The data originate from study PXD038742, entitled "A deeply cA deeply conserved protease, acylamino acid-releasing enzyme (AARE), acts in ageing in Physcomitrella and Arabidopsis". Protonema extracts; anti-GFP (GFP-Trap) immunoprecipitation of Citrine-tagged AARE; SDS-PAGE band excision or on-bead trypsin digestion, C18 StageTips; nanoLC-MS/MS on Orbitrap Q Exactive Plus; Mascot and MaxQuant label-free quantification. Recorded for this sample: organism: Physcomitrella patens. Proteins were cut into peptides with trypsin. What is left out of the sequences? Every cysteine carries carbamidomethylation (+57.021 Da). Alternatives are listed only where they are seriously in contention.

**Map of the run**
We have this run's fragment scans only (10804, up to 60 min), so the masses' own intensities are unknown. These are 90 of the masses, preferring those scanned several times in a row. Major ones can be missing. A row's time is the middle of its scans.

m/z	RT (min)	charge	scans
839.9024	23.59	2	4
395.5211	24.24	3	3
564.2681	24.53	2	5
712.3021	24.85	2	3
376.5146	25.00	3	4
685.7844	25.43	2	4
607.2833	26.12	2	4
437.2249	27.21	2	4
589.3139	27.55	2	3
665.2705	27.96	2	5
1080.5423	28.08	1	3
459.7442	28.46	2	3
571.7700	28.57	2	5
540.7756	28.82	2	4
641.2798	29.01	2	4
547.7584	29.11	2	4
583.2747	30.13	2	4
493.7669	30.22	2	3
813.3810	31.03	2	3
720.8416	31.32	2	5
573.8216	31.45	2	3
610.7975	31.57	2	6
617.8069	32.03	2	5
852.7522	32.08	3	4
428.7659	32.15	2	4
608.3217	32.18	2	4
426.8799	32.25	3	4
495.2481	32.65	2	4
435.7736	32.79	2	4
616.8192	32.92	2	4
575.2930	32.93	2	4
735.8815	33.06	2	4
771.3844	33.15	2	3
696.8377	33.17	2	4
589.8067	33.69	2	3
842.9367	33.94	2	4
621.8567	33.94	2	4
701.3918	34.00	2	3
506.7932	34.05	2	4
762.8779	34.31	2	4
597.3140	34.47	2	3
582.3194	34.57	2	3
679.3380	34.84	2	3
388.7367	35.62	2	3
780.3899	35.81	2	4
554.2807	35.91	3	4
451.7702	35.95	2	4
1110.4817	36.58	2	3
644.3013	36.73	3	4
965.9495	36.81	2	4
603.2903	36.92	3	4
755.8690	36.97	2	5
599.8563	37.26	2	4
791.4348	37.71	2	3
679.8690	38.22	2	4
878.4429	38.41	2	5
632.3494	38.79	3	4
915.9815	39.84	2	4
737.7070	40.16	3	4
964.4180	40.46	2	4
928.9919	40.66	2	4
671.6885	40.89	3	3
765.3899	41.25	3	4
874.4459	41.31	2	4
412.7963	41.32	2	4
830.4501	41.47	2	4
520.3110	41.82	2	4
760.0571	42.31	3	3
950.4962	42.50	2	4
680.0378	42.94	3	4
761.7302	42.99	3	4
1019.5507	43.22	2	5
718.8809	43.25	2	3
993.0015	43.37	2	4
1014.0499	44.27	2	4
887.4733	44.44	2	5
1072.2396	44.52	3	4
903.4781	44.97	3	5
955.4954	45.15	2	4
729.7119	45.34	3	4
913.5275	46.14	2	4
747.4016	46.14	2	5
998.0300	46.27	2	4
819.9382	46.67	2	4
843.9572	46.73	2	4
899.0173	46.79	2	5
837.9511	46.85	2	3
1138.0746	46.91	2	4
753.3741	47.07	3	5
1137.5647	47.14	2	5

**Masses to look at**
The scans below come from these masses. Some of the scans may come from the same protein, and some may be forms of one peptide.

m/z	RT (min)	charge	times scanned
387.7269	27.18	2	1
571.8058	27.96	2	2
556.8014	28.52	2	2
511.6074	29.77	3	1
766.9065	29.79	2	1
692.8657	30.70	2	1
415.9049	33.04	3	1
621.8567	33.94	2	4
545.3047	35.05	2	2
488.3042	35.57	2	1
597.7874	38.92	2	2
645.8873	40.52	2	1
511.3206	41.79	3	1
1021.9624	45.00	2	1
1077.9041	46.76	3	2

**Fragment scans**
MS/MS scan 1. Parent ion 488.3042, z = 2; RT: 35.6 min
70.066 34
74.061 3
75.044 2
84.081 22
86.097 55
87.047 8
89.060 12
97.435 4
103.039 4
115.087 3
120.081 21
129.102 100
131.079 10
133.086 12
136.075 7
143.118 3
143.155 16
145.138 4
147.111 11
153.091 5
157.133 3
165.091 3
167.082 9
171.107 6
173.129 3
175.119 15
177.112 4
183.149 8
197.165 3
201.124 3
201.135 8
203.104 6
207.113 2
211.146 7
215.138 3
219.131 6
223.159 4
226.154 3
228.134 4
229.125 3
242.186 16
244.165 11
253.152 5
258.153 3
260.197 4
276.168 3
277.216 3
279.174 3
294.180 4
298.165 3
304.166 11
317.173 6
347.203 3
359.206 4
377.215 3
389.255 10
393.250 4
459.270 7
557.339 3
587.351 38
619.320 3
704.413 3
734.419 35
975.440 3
Matched peaks:
175.119  y1
276.168  y2
377.215  y3
587.351  y5
294.180  y5^2+
734.419  y6
242.186  b2
389.255  b3
258.153  y2-18
359.206  y3-18
70.066  immonium P
74.061  immonium T
84.081  immonium K-17
86.097  immonium L/I
120.081  immonium F
Peptide matches:
* IKFPLTTR	60%
* something else	40%

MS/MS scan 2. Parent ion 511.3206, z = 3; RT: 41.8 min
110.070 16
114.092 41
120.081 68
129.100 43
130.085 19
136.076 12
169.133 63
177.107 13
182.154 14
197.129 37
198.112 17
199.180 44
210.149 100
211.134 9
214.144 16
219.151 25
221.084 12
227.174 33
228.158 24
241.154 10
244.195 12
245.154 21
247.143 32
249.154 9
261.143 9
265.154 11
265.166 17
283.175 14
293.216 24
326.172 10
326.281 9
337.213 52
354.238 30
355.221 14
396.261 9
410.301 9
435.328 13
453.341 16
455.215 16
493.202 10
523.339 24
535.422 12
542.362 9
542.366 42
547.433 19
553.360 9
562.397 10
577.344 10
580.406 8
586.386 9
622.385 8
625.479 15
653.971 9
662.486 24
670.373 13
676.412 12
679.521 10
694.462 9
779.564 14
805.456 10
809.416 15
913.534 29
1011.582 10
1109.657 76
Matched peaks:
542.366  y5
913.534  y8
1109.657  y10
227.174  b2
130.085  y1-17
199.180  a2
Peptide matches:
* ILPVPVEELPGKLK	90%

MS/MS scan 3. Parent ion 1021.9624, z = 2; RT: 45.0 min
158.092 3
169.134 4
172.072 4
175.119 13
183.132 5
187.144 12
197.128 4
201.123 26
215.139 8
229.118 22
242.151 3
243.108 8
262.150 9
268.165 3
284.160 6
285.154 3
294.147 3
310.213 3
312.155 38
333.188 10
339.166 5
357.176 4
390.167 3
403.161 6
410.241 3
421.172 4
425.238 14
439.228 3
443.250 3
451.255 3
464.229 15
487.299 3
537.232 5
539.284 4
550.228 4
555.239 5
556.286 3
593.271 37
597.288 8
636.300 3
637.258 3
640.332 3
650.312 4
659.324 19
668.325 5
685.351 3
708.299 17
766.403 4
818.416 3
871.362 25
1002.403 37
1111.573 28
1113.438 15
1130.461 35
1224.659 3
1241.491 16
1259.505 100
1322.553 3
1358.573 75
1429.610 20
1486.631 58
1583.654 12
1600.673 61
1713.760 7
Matched peaks:
175.119  y1
262.150  y2
333.188  y3
464.229  y4
593.271  y5
708.299  y6
871.362  y7
1002.403  y8
1130.461  y9
1259.505  y10
1358.573  y11
1429.610  y12
1486.631  y13
1600.673  y14
1713.760  y15
229.118  b2
443.250  b4
685.351  b7
158.092  y1-17
1113.438  y9-17
1241.491  y10-18
1583.654  y14-17
312.155  b3-18
425.238  b4-18
539.284  b5-18
597.288  b6-17
668.325  b7-17
766.403  b8-18
201.123  a2
172.072  internal NG
187.144  internal LT-28
197.128  internal LT-18
215.139  internal LT
243.108  internal NGA
285.154  internal LNG
339.166  internal VEQ-18
357.176  internal VEQ
Peptide matches:
* DLTLNGAVEQMYDEMASR	99%

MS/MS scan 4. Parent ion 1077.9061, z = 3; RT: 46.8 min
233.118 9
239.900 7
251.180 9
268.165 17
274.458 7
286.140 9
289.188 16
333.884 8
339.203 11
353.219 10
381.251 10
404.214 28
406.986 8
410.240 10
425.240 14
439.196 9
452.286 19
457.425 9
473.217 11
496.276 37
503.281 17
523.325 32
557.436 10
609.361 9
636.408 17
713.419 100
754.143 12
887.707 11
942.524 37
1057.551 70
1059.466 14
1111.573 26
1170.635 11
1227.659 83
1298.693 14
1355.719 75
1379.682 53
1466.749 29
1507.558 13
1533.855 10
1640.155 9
Matched peaks:
289.188  y3
404.214  y4
503.281  y5
713.419  y7
942.524  y9
1057.551  y10
1170.635  y11
1227.659  y12
1298.693  y13
1355.719  y14
353.219  b4
452.286  b5
523.325  b6
636.408  b7
1466.749  y15-17
268.165  internal PVA
286.140  internal GID
339.203  internal QPI
381.251  internal ALPV
425.240  internal PIVD
496.276  internal PVALD
609.361  internal PVALDL
Peptide matches:
* AALPVALDLEQQAENALQGAGIDTQPIVDAAK selected as M+1	85%
* something else	15%

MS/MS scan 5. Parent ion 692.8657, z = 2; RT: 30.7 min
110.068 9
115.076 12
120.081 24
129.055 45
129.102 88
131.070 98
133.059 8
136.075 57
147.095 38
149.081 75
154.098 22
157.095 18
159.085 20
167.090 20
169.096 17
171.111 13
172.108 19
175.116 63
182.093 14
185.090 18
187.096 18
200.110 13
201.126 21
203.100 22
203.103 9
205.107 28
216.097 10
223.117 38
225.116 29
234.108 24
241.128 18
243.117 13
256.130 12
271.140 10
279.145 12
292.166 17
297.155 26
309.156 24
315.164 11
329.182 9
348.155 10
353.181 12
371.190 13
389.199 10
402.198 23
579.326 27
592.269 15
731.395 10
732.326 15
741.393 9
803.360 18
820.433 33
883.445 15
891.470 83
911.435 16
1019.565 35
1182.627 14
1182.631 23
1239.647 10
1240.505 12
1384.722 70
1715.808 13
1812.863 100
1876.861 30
Matched peaks:
820.433  y7
891.470  y8
1019.565  y9
1182.627  y10
203.103  b2
185.090  b2-18
348.155  b3-18
1384.722  prec
120.081  immonium F
136.075  immonium Y
Peptide matches:
* TTYKASRPNTFV	90%

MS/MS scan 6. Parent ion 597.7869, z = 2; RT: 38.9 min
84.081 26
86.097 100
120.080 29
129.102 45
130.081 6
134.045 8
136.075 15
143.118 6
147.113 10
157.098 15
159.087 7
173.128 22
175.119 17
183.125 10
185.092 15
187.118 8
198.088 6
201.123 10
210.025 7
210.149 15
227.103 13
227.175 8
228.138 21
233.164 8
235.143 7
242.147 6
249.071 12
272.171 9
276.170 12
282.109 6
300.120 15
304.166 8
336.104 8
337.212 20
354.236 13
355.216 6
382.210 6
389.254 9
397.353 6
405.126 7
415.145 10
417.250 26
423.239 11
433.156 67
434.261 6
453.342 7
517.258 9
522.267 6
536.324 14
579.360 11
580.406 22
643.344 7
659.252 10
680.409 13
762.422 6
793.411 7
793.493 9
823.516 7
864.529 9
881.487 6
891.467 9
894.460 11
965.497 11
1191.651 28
Matched peaks:
134.045  y1
249.071  y2
336.104  y3
433.156  y4
659.252  y6
276.170  b2
423.239  b3
536.324  b4
762.422  b6
415.145  y4-18
522.267  b9-18^2+
282.109  internal PSD-18
300.120  internal PSD
389.254  internal KFL
84.081  immonium K-17
86.097  immonium L/I
120.080  immonium F
Peptide matches:
* FKFLPEPSDD	99%
Further peaks fit a co-eluting peptide: GGIATDLMTSVK, 2+, precursor 596.82. Ions: y1 147.113, y4 434.261, y7 793.411, y8 894.460, y9 965.497

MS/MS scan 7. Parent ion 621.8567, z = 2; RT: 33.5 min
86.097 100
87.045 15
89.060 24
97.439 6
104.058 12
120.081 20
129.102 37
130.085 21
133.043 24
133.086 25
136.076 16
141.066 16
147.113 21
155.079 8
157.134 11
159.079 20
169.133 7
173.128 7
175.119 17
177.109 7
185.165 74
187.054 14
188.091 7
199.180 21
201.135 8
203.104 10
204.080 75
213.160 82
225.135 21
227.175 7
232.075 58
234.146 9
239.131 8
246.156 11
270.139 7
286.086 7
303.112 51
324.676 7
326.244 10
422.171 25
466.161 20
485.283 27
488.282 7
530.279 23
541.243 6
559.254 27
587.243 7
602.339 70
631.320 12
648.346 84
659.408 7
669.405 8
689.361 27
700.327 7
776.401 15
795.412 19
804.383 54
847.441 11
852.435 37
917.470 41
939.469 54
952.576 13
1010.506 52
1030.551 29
Matched peaks:
147.113  y1
488.282  y5
689.361  y7
804.383  y8
917.470  y9
1030.551  y10
213.160  b2
326.244  b3
129.102  y1-18
130.085  y1-17
185.165  a2
86.097  immonium L/I
Peptide matches:
* IVIIDSNGNVAK	99%

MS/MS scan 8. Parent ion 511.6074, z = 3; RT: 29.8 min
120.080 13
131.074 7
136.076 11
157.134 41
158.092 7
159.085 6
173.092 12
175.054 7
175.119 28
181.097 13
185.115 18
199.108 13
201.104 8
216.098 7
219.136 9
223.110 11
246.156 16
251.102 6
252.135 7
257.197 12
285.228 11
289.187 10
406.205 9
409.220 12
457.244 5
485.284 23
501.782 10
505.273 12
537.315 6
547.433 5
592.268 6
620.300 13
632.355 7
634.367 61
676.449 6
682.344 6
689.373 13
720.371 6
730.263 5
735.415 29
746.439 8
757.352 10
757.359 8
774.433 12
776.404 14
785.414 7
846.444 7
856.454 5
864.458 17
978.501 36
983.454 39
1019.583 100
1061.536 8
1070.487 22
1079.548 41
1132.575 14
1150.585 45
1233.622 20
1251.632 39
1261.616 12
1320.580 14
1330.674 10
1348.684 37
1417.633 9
Matched peaks:
175.119  y1
409.220  y3
537.315  y4
634.367  y5
735.415  y6
864.458  y7
978.501  y8
1079.548  y9
1150.585  y10
1251.632  y11
1348.684  y12
158.092  y1-17
846.444  y7-18
1061.536  y9-18
1132.575  y10-18
1233.622  y11-18
1330.674  y12-18
157.134  a2
173.092  internal TA
181.097  internal PT-18
199.108  internal PT
216.098  internal TN
136.076  immonium Y
Peptide matches:
* ALPTATNETPKAYR	99%

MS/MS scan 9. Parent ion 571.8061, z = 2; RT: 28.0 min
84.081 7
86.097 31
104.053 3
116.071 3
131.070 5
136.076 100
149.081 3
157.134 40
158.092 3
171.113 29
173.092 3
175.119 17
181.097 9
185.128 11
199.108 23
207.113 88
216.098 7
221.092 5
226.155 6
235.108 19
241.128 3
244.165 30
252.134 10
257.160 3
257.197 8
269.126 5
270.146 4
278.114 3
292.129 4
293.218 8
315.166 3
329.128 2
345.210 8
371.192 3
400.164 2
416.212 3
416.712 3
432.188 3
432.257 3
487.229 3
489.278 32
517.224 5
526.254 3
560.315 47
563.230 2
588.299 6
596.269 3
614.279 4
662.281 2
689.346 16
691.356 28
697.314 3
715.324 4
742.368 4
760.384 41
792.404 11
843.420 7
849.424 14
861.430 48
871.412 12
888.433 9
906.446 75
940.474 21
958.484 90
Relative to scan 8, this peptide measures about 390.20 Da lighter. Moved by the same mass: that scan's y5 to 244.165 (y2 here), y6 to 345.210 (y3 here), y8 to 588.299 (y5 here), y9 to 689.346 (y6 here), y10 to 760.384 (y7 here).
Matched peaks:
244.165  y2
345.210  y3
588.299  y5
689.346  y6
760.384  y7
861.430  y8
958.484  y9
185.128  b2
226.155  y2-18
742.368  y7-18
843.420  y8-18
940.474  y9-18
157.134  a2
252.134  internal PTA-18
270.146  internal PTA
371.192  internal PTAT
614.279  internal PTATNE
84.081  immonium K-17
86.097  immonium L/I
Peptide matches:
* ALPTATNETPK	99%
Further peaks fit a co-eluting peptide: AYGGTMAGSAVR, 2+, precursor 570.78. Ions: y1 175.119, b2 235.108, b3 292.129, y4 432.257, y5 489.278, y6 560.315, y7 691.356, y8 792.404, y9 849.424, y10 906.446

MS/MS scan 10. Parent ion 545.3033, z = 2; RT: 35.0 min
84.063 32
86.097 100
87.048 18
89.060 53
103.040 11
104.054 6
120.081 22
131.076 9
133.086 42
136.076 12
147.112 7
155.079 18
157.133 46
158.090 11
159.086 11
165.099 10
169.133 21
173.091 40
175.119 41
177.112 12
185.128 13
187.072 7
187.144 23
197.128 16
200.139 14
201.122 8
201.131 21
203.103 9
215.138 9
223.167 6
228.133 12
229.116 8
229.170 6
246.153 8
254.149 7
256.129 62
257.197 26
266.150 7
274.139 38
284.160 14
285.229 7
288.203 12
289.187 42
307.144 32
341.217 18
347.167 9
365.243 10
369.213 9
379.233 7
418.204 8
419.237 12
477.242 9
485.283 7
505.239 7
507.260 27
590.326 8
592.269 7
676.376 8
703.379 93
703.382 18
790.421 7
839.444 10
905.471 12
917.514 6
Matched peaks:
147.112  y1
307.144  y2
507.260  y4
703.382  y6
917.514  y8
173.091  b2
274.139  b3
155.079  b2-18
256.129  b3-18
369.213  b4-18
266.150  internal PVS-18
284.160  internal PVS
86.097  immonium L/I
Peptide matches:
* TATIPVSLCK	99%

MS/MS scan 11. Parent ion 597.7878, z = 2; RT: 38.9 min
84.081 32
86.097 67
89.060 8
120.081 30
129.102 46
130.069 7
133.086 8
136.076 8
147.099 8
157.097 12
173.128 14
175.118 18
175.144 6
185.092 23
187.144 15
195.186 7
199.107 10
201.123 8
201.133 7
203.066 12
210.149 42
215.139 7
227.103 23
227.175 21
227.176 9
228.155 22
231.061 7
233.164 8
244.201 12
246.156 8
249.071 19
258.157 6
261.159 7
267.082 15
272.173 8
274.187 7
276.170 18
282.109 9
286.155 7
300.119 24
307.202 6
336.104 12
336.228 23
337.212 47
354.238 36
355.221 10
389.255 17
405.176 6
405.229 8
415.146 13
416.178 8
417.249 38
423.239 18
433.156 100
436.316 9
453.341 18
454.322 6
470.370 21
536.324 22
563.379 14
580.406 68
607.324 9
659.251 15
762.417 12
Same precursor as scan 6 and at about the same time. Recurring here: scan 6's b2, b3, b4, b6, y2, y3, y4 and y6.
Matched peaks:
249.071  y2
336.104  y3
433.156  y4
659.251  y6
276.170  b2
423.239  b3
536.324  b4
762.417  b6
231.061  y2-18
415.146  y4-18
258.157  b2-18
405.229  b3-18
282.109  internal PSD-18
300.119  internal PSD
389.255  internal KFL
84.081  immonium K-17
86.097  immonium L/I
120.081  immonium F
Peptide matches:
* FKFLPEPSDD	99%

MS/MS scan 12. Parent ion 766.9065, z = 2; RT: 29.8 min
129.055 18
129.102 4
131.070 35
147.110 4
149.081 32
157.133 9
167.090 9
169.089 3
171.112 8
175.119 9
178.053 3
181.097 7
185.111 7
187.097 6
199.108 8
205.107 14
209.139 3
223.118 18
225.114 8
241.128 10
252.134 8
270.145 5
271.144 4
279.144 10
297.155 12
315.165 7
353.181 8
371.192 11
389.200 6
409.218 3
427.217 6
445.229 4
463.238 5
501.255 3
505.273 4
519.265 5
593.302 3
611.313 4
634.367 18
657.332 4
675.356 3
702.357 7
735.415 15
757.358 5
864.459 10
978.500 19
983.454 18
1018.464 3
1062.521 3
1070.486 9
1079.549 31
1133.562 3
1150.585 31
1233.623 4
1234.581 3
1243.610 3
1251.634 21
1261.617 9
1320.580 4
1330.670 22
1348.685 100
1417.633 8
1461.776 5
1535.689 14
The same neutral mass as scan 8, in a different charge state and at about the same time. Recurring here: that scan's y5, y6, y7, y8, y9, y10, y11 and y12.
Matched peaks:
175.119  y1
409.218  y3
634.367  y5
735.415  y6
864.459  y7
978.500  y8
1079.549  y9
1150.585  y10
1251.634  y11
1348.685  y12
1461.776  y13
1062.521  y9-17
1133.562  y10-17
1233.623  y11-18
1330.670  y12-18
157.133  a2
171.112  internal PT-28
181.097  internal PT-18
199.108  internal PT
252.134  internal PTA-18
270.145  internal PTA
371.192  internal PTAT
Peptide matches:
* ALPTATNETPKAYR	99%

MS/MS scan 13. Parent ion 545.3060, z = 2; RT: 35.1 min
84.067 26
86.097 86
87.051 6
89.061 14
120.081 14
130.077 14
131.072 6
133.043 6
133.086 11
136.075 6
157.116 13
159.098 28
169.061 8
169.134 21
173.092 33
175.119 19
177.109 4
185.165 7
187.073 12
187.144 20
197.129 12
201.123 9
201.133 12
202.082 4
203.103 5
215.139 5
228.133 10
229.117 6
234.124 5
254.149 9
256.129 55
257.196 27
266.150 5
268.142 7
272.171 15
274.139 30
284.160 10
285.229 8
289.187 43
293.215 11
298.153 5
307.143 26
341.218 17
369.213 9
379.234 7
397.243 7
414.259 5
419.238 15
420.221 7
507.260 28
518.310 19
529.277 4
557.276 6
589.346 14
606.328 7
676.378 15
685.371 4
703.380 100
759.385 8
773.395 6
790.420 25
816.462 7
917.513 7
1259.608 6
The same precursor as scan 10 and at about the same time. Recurring here: that scan's b2, b3, y2, y4, y6 and y8.
Matched peaks:
307.143  y2
507.260  y4
606.328  y5
703.380  y6
816.462  y7
917.513  y8
173.092  b2
274.139  b3
685.371  y6-18
256.129  b3-18
369.213  b4-18
169.134  internal PV-28
187.144  internal TI-28
197.129  internal PV
201.123  internal SL
215.139  internal TI
266.150  internal PVS-18
284.160  internal PVS
397.243  internal IPVS
557.276  internal PVSLC
86.097  immonium L/I
133.043  immonium C(cam)
Peptide matches:
* TATIPVSLCK	90%

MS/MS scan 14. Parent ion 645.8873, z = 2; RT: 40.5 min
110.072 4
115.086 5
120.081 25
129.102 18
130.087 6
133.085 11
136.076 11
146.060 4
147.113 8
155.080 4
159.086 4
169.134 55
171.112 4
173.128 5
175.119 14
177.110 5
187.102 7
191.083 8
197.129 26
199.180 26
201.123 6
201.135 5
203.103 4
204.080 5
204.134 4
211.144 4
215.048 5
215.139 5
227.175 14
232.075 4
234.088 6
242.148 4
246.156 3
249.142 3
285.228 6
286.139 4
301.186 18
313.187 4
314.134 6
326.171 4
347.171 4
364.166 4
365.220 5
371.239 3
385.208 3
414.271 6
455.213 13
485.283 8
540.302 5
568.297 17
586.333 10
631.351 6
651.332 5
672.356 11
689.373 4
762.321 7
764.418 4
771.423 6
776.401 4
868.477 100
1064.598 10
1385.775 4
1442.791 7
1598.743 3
Relative to scan 2, the neutral mass is about 241.18 Da lighter. The peaks in common include scan 2's b2. Shifted by that mass: scan 2's y5 to 301.186 (y3 here), y8 to 672.356 (y6 here), y10 to 868.477 (y8 here).
Matched peaks:
147.113  y1
204.134  y2
301.186  y3
414.271  y4
672.356  y6
771.423  y7
868.477  y8
1064.598  y10
227.175  b2
129.102  y1-18
130.087  y1-17
199.180  a2
326.171  internal PVE
455.213  internal PVEE
568.297  internal PVEEL
651.332  internal PVPVEE
Peptide matches:
* ILPVPVEELPGK	99%

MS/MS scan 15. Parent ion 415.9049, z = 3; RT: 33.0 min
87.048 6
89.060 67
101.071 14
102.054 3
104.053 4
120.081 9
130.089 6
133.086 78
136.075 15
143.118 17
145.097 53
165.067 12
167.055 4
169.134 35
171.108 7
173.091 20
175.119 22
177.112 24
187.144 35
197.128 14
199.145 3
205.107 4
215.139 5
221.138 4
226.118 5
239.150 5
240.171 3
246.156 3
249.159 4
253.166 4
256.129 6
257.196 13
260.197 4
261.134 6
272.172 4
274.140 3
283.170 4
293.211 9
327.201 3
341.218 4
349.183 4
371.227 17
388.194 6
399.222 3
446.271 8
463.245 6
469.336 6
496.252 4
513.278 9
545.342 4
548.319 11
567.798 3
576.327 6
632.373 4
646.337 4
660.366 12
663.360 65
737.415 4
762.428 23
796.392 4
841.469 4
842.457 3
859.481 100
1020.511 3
Compared with scan 13, this peptide measures about 156.10 Da heavier. Shared peaks include that scan's b2 and b3. Shifted by that mass: that scan's y2 to 463.245 (y3 here), y4 to 663.360 (y5 here), y5 to 762.428 (y6 here), y6 to 859.481 (y7 here).
Matched peaks:
175.119  y1
463.245  y3
576.327  y4
663.360  y5
762.428  y6
859.481  y7
173.091  b2
274.140  b3
646.337  y5-17
841.469  y7-18
842.457  y7-17
256.129  b3-18
145.097  a2
Peptide matches:
* TATIPVSLCKR	99%

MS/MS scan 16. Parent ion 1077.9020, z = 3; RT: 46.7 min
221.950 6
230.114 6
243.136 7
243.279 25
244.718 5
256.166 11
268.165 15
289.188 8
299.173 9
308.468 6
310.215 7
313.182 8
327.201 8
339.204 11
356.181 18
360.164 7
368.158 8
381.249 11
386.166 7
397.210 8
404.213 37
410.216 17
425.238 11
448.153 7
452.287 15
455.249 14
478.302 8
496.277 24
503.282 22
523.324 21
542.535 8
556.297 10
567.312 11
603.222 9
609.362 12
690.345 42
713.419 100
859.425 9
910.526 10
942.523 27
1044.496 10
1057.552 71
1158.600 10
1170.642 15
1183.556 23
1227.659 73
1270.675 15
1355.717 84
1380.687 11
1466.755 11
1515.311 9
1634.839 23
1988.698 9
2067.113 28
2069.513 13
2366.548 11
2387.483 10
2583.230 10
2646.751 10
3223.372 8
Matched peaks:
289.188  y3
404.213  y4
503.282  y5
713.419  y7
942.523  y9
1057.552  y10
1170.642  y11
1227.659  y12
1355.717  y14
256.166  b3
452.287  b5
523.324  b6
1634.839  b16
243.136  y5-18^2+
1466.755  y15-17
230.114  internal TQ
268.165  internal PVA
299.173  internal NAL
310.215  internal LPV
339.204  internal QPI
368.158  internal EQQ-18
381.249  internal ALPV
386.166  internal EQQ
425.238  internal PIVD
496.277  internal PVALD
567.312  internal PIVDAA
609.362  internal PVALDL
Peptide matches:
* AALPVALDLEQQAENALQGAGIDTQPIVDAAK selected as M+1	90%

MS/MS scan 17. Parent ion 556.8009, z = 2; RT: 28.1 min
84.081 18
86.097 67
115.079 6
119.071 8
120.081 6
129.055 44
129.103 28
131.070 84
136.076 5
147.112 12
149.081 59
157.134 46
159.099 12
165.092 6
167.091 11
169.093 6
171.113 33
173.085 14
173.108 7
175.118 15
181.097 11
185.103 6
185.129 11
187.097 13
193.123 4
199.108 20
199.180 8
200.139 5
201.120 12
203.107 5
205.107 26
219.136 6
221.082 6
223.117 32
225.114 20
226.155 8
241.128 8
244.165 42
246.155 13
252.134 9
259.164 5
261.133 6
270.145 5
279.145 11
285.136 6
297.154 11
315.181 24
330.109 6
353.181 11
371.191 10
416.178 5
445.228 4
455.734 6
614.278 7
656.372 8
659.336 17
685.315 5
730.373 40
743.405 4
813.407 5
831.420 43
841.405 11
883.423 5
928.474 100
Matched peaks:
147.112  y1
244.165  y2
659.336  y6
730.373  y7
831.420  y8
928.474  y9
185.129  b2
129.103  y1-18
226.155  y2-18
813.407  y8-18
455.734  y9-18^2+
157.134  a2
252.134  internal PTA-18
270.145  internal PTA
371.191  internal PTAT
416.178  internal ATNE
614.278  internal PTATNE
84.081  immonium K-17
86.097  immonium L/I
Peptide matches:
* ALPTATNEAPK	99%

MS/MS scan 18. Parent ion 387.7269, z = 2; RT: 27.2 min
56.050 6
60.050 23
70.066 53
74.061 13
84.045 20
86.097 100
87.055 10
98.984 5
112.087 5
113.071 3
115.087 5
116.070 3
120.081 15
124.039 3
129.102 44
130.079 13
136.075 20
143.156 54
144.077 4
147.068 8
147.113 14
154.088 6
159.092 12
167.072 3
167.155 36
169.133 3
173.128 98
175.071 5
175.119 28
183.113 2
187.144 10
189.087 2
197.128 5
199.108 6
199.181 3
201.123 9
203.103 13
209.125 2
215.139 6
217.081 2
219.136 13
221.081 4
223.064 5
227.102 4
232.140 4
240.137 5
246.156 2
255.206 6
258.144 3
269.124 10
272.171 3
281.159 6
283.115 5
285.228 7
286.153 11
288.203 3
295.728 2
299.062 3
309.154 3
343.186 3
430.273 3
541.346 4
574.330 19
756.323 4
Matched peaks:
175.119  y1
288.203  y2
574.330  y6
201.123  b2
258.144  b3
183.113  b2-18
240.137  b3-18
173.128  a2
74.061  immonium T
86.097  immonium L/I
112.087  immonium R-17
Peptide matches:
* SIGGATIR	50%
* something else	50%

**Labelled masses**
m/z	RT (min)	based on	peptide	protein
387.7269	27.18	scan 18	SIGGATIR (only a guess)	-
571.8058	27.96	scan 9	ALPTATNETPK	60S ribosomal protein L18a (A9S8S7)
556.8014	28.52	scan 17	ALPTATNEAPK	a variant or close relative of 60S ribosomal protein L18a (A9S8S7)
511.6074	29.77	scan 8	ALPTATNETPKAYR	60S ribosomal protein L18a (A9S8S7)
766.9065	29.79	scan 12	ALPTATNETPKAYR	60S ribosomal protein L18a (A9S8S7)
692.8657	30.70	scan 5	TTYKASRPNTFV	60S ribosomal protein L18a (A9S8S7)
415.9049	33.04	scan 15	TATIPVSLCKR	60S ribosomal protein L18a (A9S8S7)
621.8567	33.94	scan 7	IVIIDSNGNVAK	Rhodanese domain-containing protein (A9SZ30)
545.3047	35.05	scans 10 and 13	TATIPVSLCK	60S ribosomal protein L18a (A9S8S7)
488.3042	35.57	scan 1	IKFPLTTR (uncertain)	60S ribosomal protein L18a (A9S8S7), if the peptide is right
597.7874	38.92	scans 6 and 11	FKFLPEPSDD	Rhodanese domain-containing protein (A9SZ30)
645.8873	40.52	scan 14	ILPVPVEELPGK	Rhodanese domain-containing protein (A9SZ30)
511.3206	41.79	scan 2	ILPVPVEELPGKLK	Rhodanese domain-containing protein (A9SZ30)
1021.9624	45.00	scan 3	DLTLNGAVEQMYDEMASR	60S ribosomal protein L18a (A9S8S7)
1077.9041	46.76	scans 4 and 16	AALPVALDLEQQAENALQGAGIDTQPIVDAAK selected as M+1	Rhodanese domain-containing protein (A9SZ30)

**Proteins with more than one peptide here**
- Scans 2, 4, 6, 7, 11, 14 and 16: 5 peptides of Rhodanese domain-containing protein (LOC112280635, A9SZ30, Physcomitrium patens). These scans cover residues 153-184, 296-309, 339-350 and 426-435 of its 435 residues.
- Scans 3, 5, 8, 9, 10, 12, 13, 15 and 17: 7 peptides of 60S ribosomal protein L18a (LOC112276918, A9S8S7, Physcomitrium patens) or of its close relatives. Scan 1 may belong here too.